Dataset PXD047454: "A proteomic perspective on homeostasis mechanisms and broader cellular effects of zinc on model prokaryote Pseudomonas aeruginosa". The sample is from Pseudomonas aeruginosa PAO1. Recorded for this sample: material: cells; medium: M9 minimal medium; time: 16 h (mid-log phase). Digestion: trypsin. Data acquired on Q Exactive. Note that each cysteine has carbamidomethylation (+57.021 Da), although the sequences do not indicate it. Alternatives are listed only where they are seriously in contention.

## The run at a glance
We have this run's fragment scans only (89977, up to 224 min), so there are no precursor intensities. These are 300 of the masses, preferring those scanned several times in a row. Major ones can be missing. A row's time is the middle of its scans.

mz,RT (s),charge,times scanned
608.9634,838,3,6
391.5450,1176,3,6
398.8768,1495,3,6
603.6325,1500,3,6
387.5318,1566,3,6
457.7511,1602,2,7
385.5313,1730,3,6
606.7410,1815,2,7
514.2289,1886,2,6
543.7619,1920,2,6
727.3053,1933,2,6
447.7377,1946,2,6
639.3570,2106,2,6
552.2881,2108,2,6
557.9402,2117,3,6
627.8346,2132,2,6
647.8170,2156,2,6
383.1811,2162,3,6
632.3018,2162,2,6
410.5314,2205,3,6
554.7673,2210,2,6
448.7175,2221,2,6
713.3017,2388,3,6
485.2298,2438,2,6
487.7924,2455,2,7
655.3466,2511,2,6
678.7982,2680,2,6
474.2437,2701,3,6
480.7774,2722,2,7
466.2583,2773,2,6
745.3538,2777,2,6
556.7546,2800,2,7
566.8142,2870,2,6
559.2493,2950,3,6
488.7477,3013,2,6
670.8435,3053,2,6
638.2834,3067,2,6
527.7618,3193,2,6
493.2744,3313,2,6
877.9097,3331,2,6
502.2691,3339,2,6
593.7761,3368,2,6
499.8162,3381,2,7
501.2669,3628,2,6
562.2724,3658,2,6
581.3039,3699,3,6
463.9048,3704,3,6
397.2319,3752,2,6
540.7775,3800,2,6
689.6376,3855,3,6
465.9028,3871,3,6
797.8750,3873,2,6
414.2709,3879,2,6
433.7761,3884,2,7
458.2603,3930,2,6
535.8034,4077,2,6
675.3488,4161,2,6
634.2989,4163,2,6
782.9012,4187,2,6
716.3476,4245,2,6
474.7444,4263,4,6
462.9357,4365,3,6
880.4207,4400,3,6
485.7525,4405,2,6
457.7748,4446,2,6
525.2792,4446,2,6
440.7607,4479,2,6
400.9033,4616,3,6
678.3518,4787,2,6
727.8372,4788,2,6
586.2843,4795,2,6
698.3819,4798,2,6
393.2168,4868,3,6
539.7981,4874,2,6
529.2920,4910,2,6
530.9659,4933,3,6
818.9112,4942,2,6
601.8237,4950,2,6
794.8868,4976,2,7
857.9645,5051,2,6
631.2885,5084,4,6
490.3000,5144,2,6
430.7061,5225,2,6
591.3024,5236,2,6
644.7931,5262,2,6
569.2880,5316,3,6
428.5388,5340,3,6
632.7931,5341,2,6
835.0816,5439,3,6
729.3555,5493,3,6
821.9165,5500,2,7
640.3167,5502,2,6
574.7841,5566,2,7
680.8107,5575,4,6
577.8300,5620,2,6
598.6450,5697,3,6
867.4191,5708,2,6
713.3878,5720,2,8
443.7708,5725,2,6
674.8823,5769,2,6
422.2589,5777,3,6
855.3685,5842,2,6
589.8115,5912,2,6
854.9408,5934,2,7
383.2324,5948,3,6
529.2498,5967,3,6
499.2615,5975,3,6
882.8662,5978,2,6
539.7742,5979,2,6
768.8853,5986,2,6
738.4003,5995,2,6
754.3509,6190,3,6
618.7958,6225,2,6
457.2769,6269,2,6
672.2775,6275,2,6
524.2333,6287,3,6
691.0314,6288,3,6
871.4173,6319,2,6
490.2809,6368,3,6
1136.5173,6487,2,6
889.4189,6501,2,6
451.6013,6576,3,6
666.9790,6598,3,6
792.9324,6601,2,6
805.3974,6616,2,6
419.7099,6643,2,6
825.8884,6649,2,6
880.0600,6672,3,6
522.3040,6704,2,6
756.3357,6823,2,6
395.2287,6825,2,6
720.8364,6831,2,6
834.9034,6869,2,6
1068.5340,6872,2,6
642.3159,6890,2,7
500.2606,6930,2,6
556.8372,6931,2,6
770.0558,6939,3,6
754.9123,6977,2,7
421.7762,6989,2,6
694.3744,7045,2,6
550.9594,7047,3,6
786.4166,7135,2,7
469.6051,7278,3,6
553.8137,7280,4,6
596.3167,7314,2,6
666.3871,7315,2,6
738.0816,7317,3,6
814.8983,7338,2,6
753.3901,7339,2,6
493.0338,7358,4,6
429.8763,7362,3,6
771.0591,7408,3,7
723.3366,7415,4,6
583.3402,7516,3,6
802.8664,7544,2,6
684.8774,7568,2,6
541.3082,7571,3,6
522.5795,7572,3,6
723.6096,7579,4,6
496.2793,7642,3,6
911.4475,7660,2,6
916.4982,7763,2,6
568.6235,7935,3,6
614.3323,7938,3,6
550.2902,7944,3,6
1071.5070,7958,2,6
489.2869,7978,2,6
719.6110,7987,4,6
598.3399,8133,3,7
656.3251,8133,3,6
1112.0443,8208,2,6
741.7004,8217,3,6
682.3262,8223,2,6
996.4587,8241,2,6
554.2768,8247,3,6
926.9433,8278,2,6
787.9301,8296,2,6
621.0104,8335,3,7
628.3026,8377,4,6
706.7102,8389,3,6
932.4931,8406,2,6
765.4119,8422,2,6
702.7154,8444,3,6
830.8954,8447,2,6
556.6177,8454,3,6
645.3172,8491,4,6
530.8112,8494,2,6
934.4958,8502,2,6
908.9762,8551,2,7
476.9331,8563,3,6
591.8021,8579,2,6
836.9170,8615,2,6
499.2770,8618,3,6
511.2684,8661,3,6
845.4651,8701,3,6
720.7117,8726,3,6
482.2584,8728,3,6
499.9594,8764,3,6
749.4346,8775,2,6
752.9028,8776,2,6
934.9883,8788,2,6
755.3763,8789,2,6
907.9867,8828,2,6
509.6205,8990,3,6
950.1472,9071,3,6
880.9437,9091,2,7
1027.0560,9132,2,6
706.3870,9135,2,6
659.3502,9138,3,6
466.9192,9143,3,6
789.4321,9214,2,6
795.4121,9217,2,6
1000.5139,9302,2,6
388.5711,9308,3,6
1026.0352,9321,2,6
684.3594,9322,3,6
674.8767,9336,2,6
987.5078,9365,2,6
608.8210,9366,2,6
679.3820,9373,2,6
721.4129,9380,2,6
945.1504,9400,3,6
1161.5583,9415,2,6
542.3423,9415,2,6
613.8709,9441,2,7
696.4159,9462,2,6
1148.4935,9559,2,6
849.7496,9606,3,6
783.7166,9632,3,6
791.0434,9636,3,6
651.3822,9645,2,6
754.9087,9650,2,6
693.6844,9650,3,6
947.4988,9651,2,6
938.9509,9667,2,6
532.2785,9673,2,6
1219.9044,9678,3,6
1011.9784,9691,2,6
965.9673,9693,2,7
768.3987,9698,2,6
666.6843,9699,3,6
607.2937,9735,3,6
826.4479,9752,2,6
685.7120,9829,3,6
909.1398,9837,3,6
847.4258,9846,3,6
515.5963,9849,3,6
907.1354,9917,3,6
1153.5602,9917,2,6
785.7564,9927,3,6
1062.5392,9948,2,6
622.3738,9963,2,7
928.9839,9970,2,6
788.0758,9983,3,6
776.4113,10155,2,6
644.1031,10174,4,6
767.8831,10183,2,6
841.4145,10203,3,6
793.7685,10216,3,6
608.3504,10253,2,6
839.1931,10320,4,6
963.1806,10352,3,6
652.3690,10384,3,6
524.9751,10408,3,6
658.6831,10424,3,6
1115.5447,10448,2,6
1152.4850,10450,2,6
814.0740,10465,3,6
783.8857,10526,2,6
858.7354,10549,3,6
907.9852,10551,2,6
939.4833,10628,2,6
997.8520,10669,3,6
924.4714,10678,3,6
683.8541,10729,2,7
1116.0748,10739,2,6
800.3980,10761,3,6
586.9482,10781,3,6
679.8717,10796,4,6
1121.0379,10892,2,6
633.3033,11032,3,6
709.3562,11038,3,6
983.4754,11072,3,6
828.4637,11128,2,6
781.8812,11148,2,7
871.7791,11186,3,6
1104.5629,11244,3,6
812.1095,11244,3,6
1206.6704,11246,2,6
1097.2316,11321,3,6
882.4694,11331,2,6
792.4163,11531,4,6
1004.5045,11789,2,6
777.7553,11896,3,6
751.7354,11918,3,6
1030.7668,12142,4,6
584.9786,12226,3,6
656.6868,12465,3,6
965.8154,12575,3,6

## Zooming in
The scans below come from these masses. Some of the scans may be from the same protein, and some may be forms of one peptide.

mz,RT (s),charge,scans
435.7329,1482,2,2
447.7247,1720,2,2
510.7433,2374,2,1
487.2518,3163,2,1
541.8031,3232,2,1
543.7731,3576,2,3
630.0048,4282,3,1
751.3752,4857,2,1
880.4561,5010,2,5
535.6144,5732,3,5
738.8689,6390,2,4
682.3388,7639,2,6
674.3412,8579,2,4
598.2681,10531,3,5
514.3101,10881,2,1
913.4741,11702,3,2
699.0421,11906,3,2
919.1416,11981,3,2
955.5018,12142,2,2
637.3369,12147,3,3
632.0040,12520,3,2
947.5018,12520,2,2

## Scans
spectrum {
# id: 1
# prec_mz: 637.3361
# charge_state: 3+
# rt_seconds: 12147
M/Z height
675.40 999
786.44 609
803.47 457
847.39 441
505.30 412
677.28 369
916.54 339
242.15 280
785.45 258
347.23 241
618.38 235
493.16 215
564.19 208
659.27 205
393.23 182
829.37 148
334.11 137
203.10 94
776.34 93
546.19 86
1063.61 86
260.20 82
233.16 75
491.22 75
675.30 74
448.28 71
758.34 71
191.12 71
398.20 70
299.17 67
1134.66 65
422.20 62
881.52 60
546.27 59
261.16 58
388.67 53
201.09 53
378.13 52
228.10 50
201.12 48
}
Peptide call: TEM[Oxidation]DALVAFLQGLGTSIK
ID confidence: secure
From: Cytochrome c oxidase, cbb3-type, CcoO subunit (ccoO1, Q9I3G4)
Peak labels: 260.20 [y2 +IK], 347.23 [y3 +S], 448.28 [y4 +T], 505.30 [y5 +G], 618.38 [y6 +L], 675.40 [y7 +G], 803.47 [y8 +Q], 916.54 [y9 +L], 1063.61 [y10 +F], 1134.66 [y11 +A], 378.13 [b3 +TEM[Oxidation]], 493.16 [b4 +D], 564.19 [b5 +A], 677.28 [b6 +L], 776.34 [b7 +V], 847.39 [b8 +A], 785.45 [y8-H2O], 786.44 [y8-NH3], 393.23 [y8-H2O^2+], 546.19 [b5-H2O], 659.27 [b6-H2O], 758.34 [b7-H2O], 829.37 [b8-H2O], 203.10 [a2], 201.12 [SI internal], 233.16 [FL-CO internal], 242.15 [LQ internal], 261.16 [FL internal], 299.17 [LQG internal], 334.11 [M[Oxidation]DA internal]

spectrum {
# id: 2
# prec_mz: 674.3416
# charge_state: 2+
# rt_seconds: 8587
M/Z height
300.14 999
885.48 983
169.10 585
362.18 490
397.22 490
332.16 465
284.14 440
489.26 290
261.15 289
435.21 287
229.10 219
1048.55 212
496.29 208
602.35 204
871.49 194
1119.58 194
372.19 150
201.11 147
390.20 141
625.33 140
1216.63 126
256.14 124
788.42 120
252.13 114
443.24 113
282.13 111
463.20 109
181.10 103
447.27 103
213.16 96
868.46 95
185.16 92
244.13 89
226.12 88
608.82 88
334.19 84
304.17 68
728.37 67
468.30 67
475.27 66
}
Peptide call: MPAYPWLVENK
ID confidence: secure
From: Cytochrome c oxidase, cbb3-type, CcoO subunit (ccoO1, Q9I3G4)
Peak labels: 261.15 [y2 +NK], 390.20 [y3 +E], 489.26 [y4 +V], 602.35 [y5 +L], 788.42 [y6 +W], 885.48 [y7 +P], 443.24 [y7^2+], 1048.55 [y8 +Y], 1119.58 [y9 +A], 1216.63 [y10 +P], 608.82 [y10^2+], 229.10 [b2 +MP], 300.14 [b3 +A], 463.20 [b4 +Y], 244.13 [y2-NH3], 372.19 [y3-H2O], 868.46 [y7-NH3], 282.13 [b3-H2O], 201.11 [a2], 435.21 [a4], 169.10 [PA internal], 185.16 [LV-CO internal], 213.16 [LV internal], 256.14 [PW-CO internal], 284.14 [PW internal], 332.16 [PAY internal], 397.22 [PWL internal], 496.29 [PWLV internal], 625.33 [PWLVE internal]

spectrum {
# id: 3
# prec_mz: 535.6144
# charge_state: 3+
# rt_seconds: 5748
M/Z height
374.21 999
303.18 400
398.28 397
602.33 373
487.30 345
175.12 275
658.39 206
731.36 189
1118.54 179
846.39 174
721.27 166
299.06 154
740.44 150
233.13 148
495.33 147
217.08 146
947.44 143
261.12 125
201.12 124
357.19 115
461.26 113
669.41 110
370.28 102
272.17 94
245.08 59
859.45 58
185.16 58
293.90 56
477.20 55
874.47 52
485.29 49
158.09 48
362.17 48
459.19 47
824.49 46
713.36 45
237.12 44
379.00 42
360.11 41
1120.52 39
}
Peptide call: KLGVPYTDEDIAGAR
ID confidence: secure
From: Cytochrome c oxidase, cbb3-type, CcoO subunit (ccoO1, Q9I3G4)
Peak labels: 175.12 [y1 +R], 303.18 [y3 +GA], 374.21 [y4 +A], 487.30 [y5 +I], 602.33 [y6 +D], 731.36 [y7 +E], 846.39 [y8 +D], 947.44 [y9 +T], 398.28 [b4], 495.33 [b5 +P], 658.39 [b6 +Y], 874.47 [b8 +TD], 1118.54 [b10 +ED], 158.09 [y1-NH3], 357.19 [y4-NH3], 713.36 [y7-H2O], 370.28 [a4], 217.08 [TD internal], 233.13 [PY-CO internal], 245.08 [DE internal], 261.12 [PY internal], 360.11 [DED internal], 362.17 [PYT internal], 477.20 [PYTD internal], 721.27 [PYTDED internal]

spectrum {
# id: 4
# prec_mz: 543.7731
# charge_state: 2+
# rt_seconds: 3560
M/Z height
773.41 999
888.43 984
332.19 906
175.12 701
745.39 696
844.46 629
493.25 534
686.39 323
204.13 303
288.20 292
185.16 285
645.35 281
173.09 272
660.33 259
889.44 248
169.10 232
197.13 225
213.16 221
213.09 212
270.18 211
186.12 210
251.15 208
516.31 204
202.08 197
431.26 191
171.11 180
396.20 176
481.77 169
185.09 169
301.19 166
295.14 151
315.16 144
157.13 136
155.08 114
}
Peptide call: TPDGAEVELR
ID confidence: secure
From: Probable secretion pathway ATPase (PA5210, Q9HTY0)
Peak labels: 175.12 [y1 +R], 288.20 [y2 +L], 516.31 [y4 +VE], 645.35 [y5 +E], 773.41 [y7 +GA], 493.25 [y9^2+ +PD], 171.11 [a2]

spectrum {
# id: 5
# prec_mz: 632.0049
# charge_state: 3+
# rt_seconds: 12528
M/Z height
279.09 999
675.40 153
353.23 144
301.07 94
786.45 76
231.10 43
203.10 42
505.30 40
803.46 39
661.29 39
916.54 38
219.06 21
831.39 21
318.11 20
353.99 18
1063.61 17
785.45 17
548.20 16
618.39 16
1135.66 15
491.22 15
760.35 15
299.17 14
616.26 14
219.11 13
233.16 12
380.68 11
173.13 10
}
Against scan 1, this peptide measures about 15.99 Da lighter. Recurring here: that scan's y5, y6, y7, y8, y9 and y10. Moved by the same mass: that scan's b5 to 548.20, b6 to 661.29, b7 to 760.35, b8 to 831.39.
Peptide call: TEMDALVAFLQGLGTSIK
ID confidence: secure
From: Cytochrome c oxidase, cbb3-type, CcoO subunit (ccoO1, Q9I3G4)
Peak labels: 505.30 [y5], 618.39 [y6 +L], 675.40 [y7 +G], 803.46 [y8 +Q], 916.54 [y9 +L], 1063.61 [y10 +F], 231.10 [b2 +TE], 548.20 [b5 +MDA], 661.29 [b6 +L], 760.35 [b7 +V], 831.39 [b8 +A], 785.45 [y8-H2O], 786.45 [y8-NH3], 203.10 [a2], 299.17 [LQG internal], 318.11 [MDA internal]

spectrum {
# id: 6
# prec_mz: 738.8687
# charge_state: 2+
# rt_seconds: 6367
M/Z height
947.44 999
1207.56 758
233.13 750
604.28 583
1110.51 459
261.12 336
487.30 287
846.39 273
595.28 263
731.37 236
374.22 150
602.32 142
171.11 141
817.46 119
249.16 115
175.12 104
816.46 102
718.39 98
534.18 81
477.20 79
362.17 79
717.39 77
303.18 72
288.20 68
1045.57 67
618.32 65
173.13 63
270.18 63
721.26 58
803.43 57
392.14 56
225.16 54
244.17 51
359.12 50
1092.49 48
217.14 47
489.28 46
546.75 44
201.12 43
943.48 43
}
Compared with scan 3, this peptide measures about 128.10 Da lighter. Recurring here: scan 3's y1, y3, y4, y5, y6, y7, y8 and y9. Shifted by that mass: scan 3's b4 to 270.18 (b3 here).
Peptide call: LGVPYTDEDIAGAR
ID confidence: secure
From: Cytochrome c oxidase, cbb3-type, CcoO subunit (ccoO1, Q9I3G4)
Peak labels: 175.12 [y1 +R], 303.18 [y3 +GA], 374.22 [y4 +A], 487.30 [y5 +I], 602.32 [y6 +D], 731.37 [y7 +E], 846.39 [y8 +D], 947.44 [y9 +T], 1110.51 [y10 +Y], 1207.56 [y11 +P], 604.28 [y11^2+], 171.11 [b2 +LG], 270.18 [b3 +V], 1092.49 [y10-H2O], 546.75 [y10-H2O^2+], 595.28 [y11-H2O^2+], 233.13 [PY-CO internal], 261.12 [PY internal], 362.17 [PYT internal], 477.20 [PYTD internal], 721.26 [PYTDED internal]

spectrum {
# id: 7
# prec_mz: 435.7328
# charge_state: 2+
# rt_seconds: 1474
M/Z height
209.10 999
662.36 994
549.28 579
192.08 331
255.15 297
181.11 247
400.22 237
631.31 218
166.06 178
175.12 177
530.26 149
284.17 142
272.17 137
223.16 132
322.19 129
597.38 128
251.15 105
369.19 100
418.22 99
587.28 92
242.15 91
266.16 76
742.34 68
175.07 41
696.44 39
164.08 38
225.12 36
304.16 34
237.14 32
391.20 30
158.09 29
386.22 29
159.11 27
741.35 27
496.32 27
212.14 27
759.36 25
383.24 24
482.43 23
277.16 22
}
Peptide call: AHLYNPR
ID confidence: secure
From: Cytochrome c oxidase, cbb3-type, CcoO subunit (ccoO1, Q9I3G4)
Peak labels: 175.12 [y1 +R], 272.17 [y2 +P], 386.22 [y3 +N], 549.28 [y4 +Y], 662.36 [y5 +L], 400.22 [y6^2+ +H], 209.10 [b2 +AH], 322.19 [b3 +L], 158.09 [y1-NH3], 255.15 [y2-NH3], 369.19 [y3-NH3], 181.11 [a2], 223.16 [HL-CO internal], 251.15 [HL internal], 277.16 [LY internal]

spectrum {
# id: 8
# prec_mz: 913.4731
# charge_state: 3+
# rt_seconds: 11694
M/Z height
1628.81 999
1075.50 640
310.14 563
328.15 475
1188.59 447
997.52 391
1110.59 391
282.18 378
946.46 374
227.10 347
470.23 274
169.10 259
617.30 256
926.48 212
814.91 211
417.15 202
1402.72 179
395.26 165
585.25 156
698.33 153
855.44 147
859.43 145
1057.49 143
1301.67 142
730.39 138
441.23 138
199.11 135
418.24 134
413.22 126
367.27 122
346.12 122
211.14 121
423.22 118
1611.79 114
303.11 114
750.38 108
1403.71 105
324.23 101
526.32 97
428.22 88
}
Peptide call: APLISVNCAAIPETLIESELFGHEK
ID confidence: secure
From: Alginate biosynthesis transcriptional regulatory protein AlgB (cbrB, Q9HV73)
Peak labels: 413.22 [y3 +HEK], 470.23 [y4 +G], 617.30 [y5 +F], 730.39 [y6 +L], 859.43 [y7 +E], 946.46 [y8 +S], 1075.50 [y9 +E], 1188.59 [y10 +I], 1301.67 [y11 +L], 1402.72 [y12 +T], 1628.81 [y14 +PE], 814.91 [y14^2+], 169.10 [b2 +AP], 282.18 [b3 +L], 395.26 [b4 +I], 855.44 [b8], 926.48 [b9 +A], 997.52 [b10 +A], 1110.59 [b11 +I], 1057.49 [y9-H2O], 1611.79 [y14-NH3], 367.27 [a4], 199.11 [PE-CO internal], 211.14 [PL internal], 227.10 [PE internal], 303.11 [CAA internal], 310.14 [PET-H2O internal], 324.23 [PLI internal], 328.15 [PET internal], 346.12 [NCA internal], 417.15 [NCAA internal], 441.23 [IPET internal]

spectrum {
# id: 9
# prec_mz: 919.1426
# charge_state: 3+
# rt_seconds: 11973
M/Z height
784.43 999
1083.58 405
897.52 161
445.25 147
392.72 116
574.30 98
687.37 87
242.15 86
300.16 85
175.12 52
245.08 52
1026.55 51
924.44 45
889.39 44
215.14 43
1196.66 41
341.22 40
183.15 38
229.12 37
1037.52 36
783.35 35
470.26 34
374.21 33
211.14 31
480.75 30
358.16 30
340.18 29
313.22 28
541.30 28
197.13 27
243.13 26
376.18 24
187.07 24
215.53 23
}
Peptide call: AGLVEAADGGTLFLDEIGELPLEAQAR
ID confidence: secure
From: Alginate biosynthesis transcriptional regulatory protein AlgB (cbrB, Q9HV73)
Peak labels: 175.12 [y1 +R], 374.21 [y3 +QA], 445.25 [y4 +A], 574.30 [y5 +E], 687.37 [y6 +L], 784.43 [y7 +P], 392.72 [y7^2+], 897.52 [y8 +L], 1026.55 [y9 +E], 1083.58 [y10 +G], 1196.66 [y11 +I], 242.15 [b3 +AGL], 341.22 [b4 +V], 470.26 [b5 +E], 541.30 [b6 +A], 924.44 [b11-H2O], 1037.52 [b12-H2O], 313.22 [a4], 183.15 [LP-CO internal], 187.07 [AD internal], 197.13 [TL-H2O internal], 211.14 [LP internal], 215.14 [TL internal], 229.12 [VE internal], 243.13 [EI internal], 245.08 [DE internal], 300.16 [VEA internal], 340.18 [ELP internal], 358.16 [LDE internal], 376.18 [FLD internal]

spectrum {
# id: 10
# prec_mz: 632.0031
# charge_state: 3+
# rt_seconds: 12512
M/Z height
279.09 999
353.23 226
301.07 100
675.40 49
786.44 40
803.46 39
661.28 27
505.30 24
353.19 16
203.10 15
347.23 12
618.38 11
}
Same precursor as scan 5 and at about the same time. The peaks in common include scan 5's b6, y5, y6, y7 and y8.
Peptide call: TEMDALVAFLQGLGTSIK
ID confidence: probable
From: Cytochrome c oxidase, cbb3-type, CcoO subunit (ccoO1, Q9I3G4)
Peak labels: 347.23 [y3 +SIK], 505.30 [y5 +GT], 618.38 [y6 +L], 675.40 [y7 +G], 803.46 [y8 +Q], 661.28 [b6], 786.44 [y8-NH3], 203.10 [a2]

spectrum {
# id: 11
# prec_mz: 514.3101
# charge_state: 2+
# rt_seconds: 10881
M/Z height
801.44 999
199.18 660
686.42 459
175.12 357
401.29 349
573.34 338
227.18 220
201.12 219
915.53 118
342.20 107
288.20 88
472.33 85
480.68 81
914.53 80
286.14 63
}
Peptide call: LLDLGDLLR
ID confidence: secure
From: Probable secretion pathway ATPase (PA5210, Q9HTY0)
Peak labels: 175.12 [y1 +R], 288.20 [y2 +L], 401.29 [y3 +L], 573.34 [y5 +GD], 686.42 [y6 +L], 801.44 [y7 +D], 914.53 [y8 +L], 227.18 [b2 +LL], 342.20 [b3 +D], 199.18 [a2], 286.14 [DLG internal]

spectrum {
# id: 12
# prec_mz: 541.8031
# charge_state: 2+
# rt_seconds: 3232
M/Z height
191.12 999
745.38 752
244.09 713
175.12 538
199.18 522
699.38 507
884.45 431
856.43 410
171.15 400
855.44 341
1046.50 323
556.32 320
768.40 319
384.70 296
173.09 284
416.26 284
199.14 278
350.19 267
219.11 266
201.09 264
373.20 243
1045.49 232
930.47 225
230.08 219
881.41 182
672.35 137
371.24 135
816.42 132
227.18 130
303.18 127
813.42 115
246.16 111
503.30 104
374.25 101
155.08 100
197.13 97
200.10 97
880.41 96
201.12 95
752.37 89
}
Peptide call: VVANPADIQR
ID confidence: secure
From: Probable secretion pathway ATPase (PA5210, Q9HTY0)
Peak labels: 175.12 [y1 +R], 303.18 [y2 +Q], 416.26 [y3 +I], 699.38 [y6 +PAD], 350.19 [y6^2+], 813.42 [y7 +N], 884.45 [y8 +A], 199.14 [b2 +VV], 171.15 [a2]

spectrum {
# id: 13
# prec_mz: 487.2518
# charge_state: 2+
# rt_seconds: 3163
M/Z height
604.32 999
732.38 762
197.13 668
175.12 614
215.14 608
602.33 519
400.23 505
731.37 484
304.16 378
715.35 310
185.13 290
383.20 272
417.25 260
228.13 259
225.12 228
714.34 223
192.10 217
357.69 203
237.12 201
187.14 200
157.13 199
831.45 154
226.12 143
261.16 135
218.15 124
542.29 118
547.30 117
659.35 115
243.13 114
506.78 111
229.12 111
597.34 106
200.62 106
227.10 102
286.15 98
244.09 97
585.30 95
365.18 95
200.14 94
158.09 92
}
Peptide call: ELENAIER
ID confidence: probable
From: Alginate biosynthesis transcriptional regulatory protein AlgB (cbrB, Q9HV73)
Peak labels: 175.12 [y1 +R], 304.16 [y2 +E], 417.25 [y3 +I], 602.33 [y5 +NA], 731.37 [y6 +E], 243.13 [b2 +EL], 158.09 [y1-NH3], 286.15 [y2-H2O], 585.30 [y5-NH3], 714.34 [y6-NH3], 225.12 [b2-H2O], 215.14 [a2]
Further peaks fit a co-eluting peptide: AAVQGFPQR [z=2] - 400.23 [y3], 547.30 [y4], 604.32 [y5], 732.38 [y6], 831.45 [y7]

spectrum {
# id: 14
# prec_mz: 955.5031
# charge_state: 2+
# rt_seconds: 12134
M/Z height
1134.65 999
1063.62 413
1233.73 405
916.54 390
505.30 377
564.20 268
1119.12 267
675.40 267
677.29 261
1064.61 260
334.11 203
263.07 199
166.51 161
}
The same neutral mass as scan 1, in a different charge state and at about the same time. Shared peaks include scan 1's b5, b6, y5, y7, y9, y10 and y11.
Peptide call: TEM[Oxidation]DALVAFLQGLGTSIK
ID confidence: probable
From: Cytochrome c oxidase, cbb3-type, CcoO subunit (ccoO1, Q9I3G4)
Peak labels: 505.30 [y5], 675.40 [y7 +GL], 916.54 [y9 +LQ], 1063.62 [y10 +F], 1134.65 [y11 +A], 1233.73 [y12 +V], 564.20 [b5], 677.29 [b6 +L], 334.11 [M[Oxidation]DA internal]

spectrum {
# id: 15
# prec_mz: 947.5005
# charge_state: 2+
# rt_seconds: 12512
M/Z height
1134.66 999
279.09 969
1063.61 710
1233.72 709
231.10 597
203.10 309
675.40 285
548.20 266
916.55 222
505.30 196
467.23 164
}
The same neutral mass as scan 5, at another charge and at about the same time. The peaks in common include that scan's b2, b5, y5, y7, y9 and y10.
Peptide call: TEMDALVAFLQGLGTSIK
ID confidence: probable
From: Cytochrome c oxidase, cbb3-type, CcoO subunit (ccoO1, Q9I3G4)
Peak labels: 505.30 [y5], 675.40 [y7 +GL], 916.55 [y9 +LQ], 1063.61 [y10 +F], 1134.66 [y11 +A], 1233.72 [y12 +V], 231.10 [b2 +TE], 548.20 [b5 +MDA], 203.10 [a2]

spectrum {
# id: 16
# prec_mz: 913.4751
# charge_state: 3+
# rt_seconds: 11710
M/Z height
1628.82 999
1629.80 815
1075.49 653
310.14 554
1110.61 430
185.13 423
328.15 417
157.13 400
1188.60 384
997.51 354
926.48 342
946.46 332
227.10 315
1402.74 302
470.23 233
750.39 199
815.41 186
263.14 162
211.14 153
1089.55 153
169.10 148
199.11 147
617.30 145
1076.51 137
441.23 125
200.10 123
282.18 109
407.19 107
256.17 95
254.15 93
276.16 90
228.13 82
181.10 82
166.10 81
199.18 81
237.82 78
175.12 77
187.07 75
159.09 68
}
The same precursor as scan 8 and at about the same time. The peaks in common include that scan's b11, y4, y5, y8, y9, y10, y12 and y14.
Peptide call: APLISVNCAAIPETLIESELFGHEK
ID confidence: secure
From: Alginate biosynthesis transcriptional regulatory protein AlgB (cbrB, Q9HV73)
Peak labels: 276.16 [y2 +EK], 470.23 [y4 +GH], 617.30 [y5 +F], 946.46 [y8 +SEL], 1075.49 [y9 +E], 1188.60 [y10 +I], 1402.74 [y12 +TL], 1628.82 [y14 +PE], 169.10 [b2 +AP], 282.18 [b3 +L], 926.48 [b9], 997.51 [b10 +A], 1110.61 [b11 +I], 157.13 [AI-CO internal], 185.13 [AI internal], 199.11 [PE-CO internal], 211.14 [PL internal], 227.10 [PE internal], 256.17 [AAI internal], 310.14 [PET-H2O internal], 328.15 [PET internal], 441.23 [IPET internal]

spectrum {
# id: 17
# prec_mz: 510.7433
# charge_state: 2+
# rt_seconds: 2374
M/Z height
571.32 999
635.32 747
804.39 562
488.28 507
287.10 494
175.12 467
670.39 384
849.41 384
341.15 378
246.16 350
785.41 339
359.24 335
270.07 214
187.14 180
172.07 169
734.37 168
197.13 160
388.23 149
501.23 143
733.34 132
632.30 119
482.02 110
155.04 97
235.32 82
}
Peptide call: GNDVM[Oxidation]EIAR
ID confidence: secure
From: Alginate biosynthesis transcriptional regulatory protein AlgB (cbrB, Q9HV73)
Peak labels: 175.12 [y1 +R], 246.16 [y2 +A], 359.24 [y3 +I], 488.28 [y4 +E], 635.32 [y5 +M[Oxidation]], 849.41 [y7 +DV], 172.07 [b2 +GN], 287.10 [b3 +D], 571.32 [y5-CH4SO], 670.39 [y6-CH4SO], 785.41 [y7-CH4SO], 155.04 [b2-NH3], 270.07 [b3-NH3]
Further peaks fit a co-eluting peptide: LTATEDAAAR [z=2] - 388.23 [y4], 632.30 [y6], 733.34 [y7], 804.39 [y8]

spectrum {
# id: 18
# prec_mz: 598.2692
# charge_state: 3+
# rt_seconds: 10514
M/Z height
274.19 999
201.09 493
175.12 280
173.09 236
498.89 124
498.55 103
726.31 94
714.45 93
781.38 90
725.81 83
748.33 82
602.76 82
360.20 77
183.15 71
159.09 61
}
Peptide call: ESYNFAGADVNYGMVR
ID confidence: uncertain
From: Type IV secretion system protein VirB8 (virB8, A0A218MAU4), if the peptide is right
Peak labels: 175.12 [y1 +R], 274.19 [y2 +V]

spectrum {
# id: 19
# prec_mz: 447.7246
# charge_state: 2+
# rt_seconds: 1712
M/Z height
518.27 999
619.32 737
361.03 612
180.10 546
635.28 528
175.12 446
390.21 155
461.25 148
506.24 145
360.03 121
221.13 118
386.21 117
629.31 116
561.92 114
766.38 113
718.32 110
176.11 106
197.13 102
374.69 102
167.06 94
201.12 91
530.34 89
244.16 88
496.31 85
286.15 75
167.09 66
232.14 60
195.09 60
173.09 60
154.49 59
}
Peptide call: GAFTGASAGR
ID confidence: secure
From: Alginate biosynthesis transcriptional regulatory protein AlgB (cbrB, Q9HV73)
Peak labels: 175.12 [y1 +R], 232.14 [y2 +G], 390.21 [y4 +SA], 461.25 [y5 +A], 518.27 [y6 +G], 619.32 [y7 +T], 766.38 [y8 +F], 286.15 [y3-NH3], 374.69 [y8-H2O^2+]

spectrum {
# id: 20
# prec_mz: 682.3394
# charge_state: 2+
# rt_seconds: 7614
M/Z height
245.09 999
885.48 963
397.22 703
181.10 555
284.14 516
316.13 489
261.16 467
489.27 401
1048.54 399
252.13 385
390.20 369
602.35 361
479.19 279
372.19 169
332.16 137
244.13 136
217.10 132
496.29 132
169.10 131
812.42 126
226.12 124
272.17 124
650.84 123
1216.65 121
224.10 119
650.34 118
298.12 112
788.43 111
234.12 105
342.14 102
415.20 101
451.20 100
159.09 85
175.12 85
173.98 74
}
Compared with scan 2, the neutral mass is about 16.00 Da heavier. Recurring here: that scan's y2, y3, y4, y5, y6, y7, y8 and y10. Shifted by that mass: that scan's b2 to 245.09, b3 to 316.13, b4 to 479.19.
Peptide call: M[Oxidation]PAYPWLVENK
ID confidence: secure
From: Cytochrome c oxidase, cbb3-type, CcoO subunit (ccoO1, Q9I3G4)
Peak labels: 261.16 [y2 +NK], 390.20 [y3 +E], 489.27 [y4 +V], 602.35 [y5 +L], 788.43 [y6 +W], 885.48 [y7 +P], 1048.54 [y8 +Y], 1216.65 [y10 +PA], 245.09 [b2 +M[Oxidation]P], 316.13 [b3 +A], 479.19 [b4 +Y], 244.13 [y2-NH3], 372.19 [y3-H2O], 181.10 [b2-CH4SO], 252.13 [b3-CH4SO], 298.12 [b3-H2O], 415.20 [b4-CH4SO], 217.10 [a2], 451.20 [a4], 650.34 [p-CH4SO^2+], 169.10 [PA internal], 284.14 [PW internal], 332.16 [PAY internal], 397.22 [PWL internal], 496.29 [PWLV internal], 159.09 [Imm-W], 650.84 [p-CH4SO^2+ isotope]

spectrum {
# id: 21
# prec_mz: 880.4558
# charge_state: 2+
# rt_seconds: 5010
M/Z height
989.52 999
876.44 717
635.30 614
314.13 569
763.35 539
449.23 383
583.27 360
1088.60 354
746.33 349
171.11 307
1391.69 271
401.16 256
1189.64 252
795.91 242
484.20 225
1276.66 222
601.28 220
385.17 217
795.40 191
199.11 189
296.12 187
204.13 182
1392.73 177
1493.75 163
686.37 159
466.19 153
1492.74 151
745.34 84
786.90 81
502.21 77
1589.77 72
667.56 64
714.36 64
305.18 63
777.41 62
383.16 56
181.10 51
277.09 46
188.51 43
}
Peptide call: VAPTDSTVLIQGESGTGK
ID confidence: secure
From: Alginate biosynthesis transcriptional regulatory protein AlgB (cbrB, Q9HV73)
Peak labels: 204.13 [y2 +GK], 305.18 [y3 +T], 449.23 [y5 +SG], 635.30 [y7 +GE], 763.35 [y8 +Q], 876.44 [y9 +I], 989.52 [y10 +L], 1088.60 [y11 +V], 1189.64 [y12 +T], 1276.66 [y13 +S], 1391.69 [y14 +D], 1492.74 [y15 +T], 795.40 [y16^2+ +P], 171.11 [b2 +VA], 745.34 [y8-H2O], 746.33 [y8-NH3], 786.90 [y16-NH3^2+], 181.10 [PT-H2O internal], 199.11 [PT internal], 296.12 [PTD-H2O internal], 314.13 [PTD internal], 385.17 [APTD internal], 401.16 [PTDS internal], 502.21 [PTDST internal], 601.28 [PTDSTV internal], 795.91 [y16^2+ isotope], 1493.75 [y15 isotope]

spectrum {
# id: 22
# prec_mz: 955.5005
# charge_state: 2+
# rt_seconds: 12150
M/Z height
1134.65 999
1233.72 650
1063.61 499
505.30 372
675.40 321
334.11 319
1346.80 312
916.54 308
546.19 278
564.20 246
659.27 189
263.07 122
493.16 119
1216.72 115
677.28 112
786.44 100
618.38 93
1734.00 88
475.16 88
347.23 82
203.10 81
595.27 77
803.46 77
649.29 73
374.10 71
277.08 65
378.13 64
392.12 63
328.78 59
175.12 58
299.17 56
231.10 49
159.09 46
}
The same neutral mass as scan 1, at another charge and at about the same time. The peaks in common include that scan's y3, y5, y6, y7, y8, y9, y10 and y11.
Peptide call: TEM[Oxidation]DALVAFLQGLGTSIK
ID confidence: secure
From: Cytochrome c oxidase, cbb3-type, CcoO subunit (ccoO1, Q9I3G4)
Peak labels: 347.23 [y3 +SIK], 505.30 [y5 +GT], 618.38 [y6 +L], 675.40 [y7 +G], 803.46 [y8 +Q], 916.54 [y9 +L], 1063.61 [y10 +F], 1134.65 [y11 +A], 1233.72 [y12 +V], 1346.80 [y13 +L], 231.10 [b2 +TE], 378.13 [b3 +M[Oxidation]], 493.16 [b4 +D], 564.20 [b5 +A], 677.28 [b6 +L], 786.44 [y8-NH3], 546.19 [b5-H2O], 659.27 [b6-H2O], 203.10 [a2], 649.29 [a6], 263.07 [M[Oxidation]D internal], 277.08 [EM[Oxidation] internal], 299.17 [LQG internal], 334.11 [M[Oxidation]DA internal]

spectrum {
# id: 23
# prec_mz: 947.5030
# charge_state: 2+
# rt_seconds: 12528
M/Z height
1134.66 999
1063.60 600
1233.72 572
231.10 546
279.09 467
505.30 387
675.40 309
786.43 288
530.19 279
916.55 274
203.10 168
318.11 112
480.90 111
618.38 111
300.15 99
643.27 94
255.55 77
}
The same neutral mass as scan 5, in a different charge state and at about the same time. Shared peaks include scan 5's b2, y5, y6, y7, y9 and y10.
Peptide call: TEMDALVAFLQGLGTSIK
ID confidence: probable
From: Cytochrome c oxidase, cbb3-type, CcoO subunit (ccoO1, Q9I3G4)
Peak labels: 505.30 [y5], 618.38 [y6 +L], 675.40 [y7 +G], 916.55 [y9 +LQ], 1063.60 [y10 +F], 1134.66 [y11 +A], 1233.72 [y12 +V], 231.10 [b2 +TE], 786.43 [y8-NH3], 530.19 [b5-H2O], 643.27 [b6-H2O], 203.10 [a2], 300.15 [DAL internal], 318.11 [MDA internal]

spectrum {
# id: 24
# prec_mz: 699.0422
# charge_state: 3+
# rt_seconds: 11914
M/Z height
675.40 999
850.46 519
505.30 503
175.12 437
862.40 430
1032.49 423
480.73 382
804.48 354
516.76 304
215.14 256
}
Against scan 14, the neutral mass is about 185.11 Da heavier. Shared peaks include that scan's y5 and y7. Shifted by that mass: that scan's b6 to 862.40 (b8 here).
Peptide call: GKTEM[Oxidation]DALVAFLQGLGTSIK
ID confidence: uncertain
From: Cytochrome c oxidase, cbb3-type, CcoO subunit (ccoO1, Q9I3G4), if the peptide is right
Peak labels: 505.30 [y5], 675.40 [y7 +GL], 862.40 [b8], 1032.49 [b10 +VA], 516.76 [b10^2+]

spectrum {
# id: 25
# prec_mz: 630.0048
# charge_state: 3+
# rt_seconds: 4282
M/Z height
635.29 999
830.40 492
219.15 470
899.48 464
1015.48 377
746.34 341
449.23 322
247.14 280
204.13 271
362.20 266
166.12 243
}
Compared with scan 21, this peptide measures about 128.10 Da heavier. The peaks in common include scan 21's y2, y5 and y7.
Peptide call: KVAPTDSTVLIQGESGTGK
ID confidence: probable
From: Alginate biosynthesis transcriptional regulatory protein AlgB (cbrB, Q9HV73)
Peak labels: 204.13 [y2 +GK], 362.20 [y4 +GT], 449.23 [y5 +S], 635.29 [y7 +GE], 899.48 [b9]

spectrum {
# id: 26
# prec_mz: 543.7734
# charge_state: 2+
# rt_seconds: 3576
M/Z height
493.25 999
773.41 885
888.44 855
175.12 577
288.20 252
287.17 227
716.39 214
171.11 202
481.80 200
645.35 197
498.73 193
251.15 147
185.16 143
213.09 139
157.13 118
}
The same precursor as scan 4 and at about the same time. Recurring here: scan 4's y1, y2, y5, y7 and y9^2+.
Peptide call: TPDGAEVELR
ID confidence: secure
From: Probable secretion pathway ATPase (PA5210, Q9HTY0)
Peak labels: 175.12 [y1 +R], 288.20 [y2 +L], 645.35 [y5 +EVE], 716.39 [y6 +A], 773.41 [y7 +G], 888.44 [y8 +D], 493.25 [y9^2+ +P], 171.11 [a2], 213.09 [PD internal]

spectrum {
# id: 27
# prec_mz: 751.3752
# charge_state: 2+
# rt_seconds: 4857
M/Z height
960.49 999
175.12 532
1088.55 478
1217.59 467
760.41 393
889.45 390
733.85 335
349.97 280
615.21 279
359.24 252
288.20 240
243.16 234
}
Peptide call: VGQEQAEQCLAIR
ID confidence: secure
From: Probable secretion pathway ATPase (PA5210, Q9HTY0)
Peak labels: 175.12 [y1 +R], 288.20 [y2 +I], 359.24 [y3 +A], 760.41 [y6 +QCL], 889.45 [y7 +E], 960.49 [y8 +A], 1088.55 [y9 +Q], 1217.59 [y10 +E]

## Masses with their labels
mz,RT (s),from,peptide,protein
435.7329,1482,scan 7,AHLYNPR,ccoO1
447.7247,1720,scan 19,GAFTGASAGR,cbrB
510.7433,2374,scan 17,GNDVM[Oxidation]EIAR,cbrB
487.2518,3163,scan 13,ELENAIER,cbrB
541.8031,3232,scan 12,VVANPADIQR,Probable secretion pathway ATPase (Q9HTY0)
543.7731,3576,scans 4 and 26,TPDGAEVELR,Probable secretion pathway ATPase (Q9HTY0)
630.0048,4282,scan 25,KVAPTDSTVLIQGESGTGK,cbrB
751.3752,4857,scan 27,VGQEQAEQCLAIR,Probable secretion pathway ATPase (Q9HTY0)
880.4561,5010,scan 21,VAPTDSTVLIQGESGTGK,cbrB
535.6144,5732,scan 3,KLGVPYTDEDIAGAR,ccoO1
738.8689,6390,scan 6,LGVPYTDEDIAGAR,ccoO1
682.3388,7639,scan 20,M[Oxidation]PAYPWLVENK,ccoO1
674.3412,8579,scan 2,MPAYPWLVENK,ccoO1
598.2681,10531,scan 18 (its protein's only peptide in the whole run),ESYNFAGADVNYGMVR (uncertain),"virB8, if the peptide is right (rests on one peptide)"
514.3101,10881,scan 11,LLDLGDLLR,Probable secretion pathway ATPase (Q9HTY0)
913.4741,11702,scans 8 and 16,APLISVNCAAIPETLIESELFGHEK,cbrB
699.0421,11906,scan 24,GKTEM[Oxidation]DALVAFLQGLGTSIK (uncertain),"ccoO1, if the peptide is right"
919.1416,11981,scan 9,AGLVEAADGGTLFLDEIGELPLEAQAR,cbrB
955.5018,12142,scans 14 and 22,TEM[Oxidation]DALVAFLQGLGTSIK,ccoO1
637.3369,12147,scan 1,TEM[Oxidation]DALVAFLQGLGTSIK,ccoO1
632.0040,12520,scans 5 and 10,TEMDALVAFLQGLGTSIK,ccoO1
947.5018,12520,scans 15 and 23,TEMDALVAFLQGLGTSIK,ccoO1

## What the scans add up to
- Scans 1, 2, 3, 5, 6, 7, 10, 14, 15, 20, 22 and 23: 5 peptides of Cytochrome c oxidase, cbb3-type, CcoO subunit (ccoO1, Q9I3G4). These scans cover residues 123-129, 137-147, 162-176 and 183-200 of its 203 residues. Scan 24 may belong here too.
- Scans 4, 11, 12, 26 and 27: 4 peptides of Probable secretion pathway ATPase (PA5210, Q9HTY0). These scans cover residues 12-20, 28-40, 150-159 and 286-295 of its 594 residues.
- Scans 8, 9, 13, 16, 17, 19, 21 and 25: 7 peptides of Alginate biosynthesis transcriptional regulatory protein AlgB (cbrB, Q9HV73). These scans cover residues 165-183, 199-260, 324-332 and 368-375 of its 478 residues.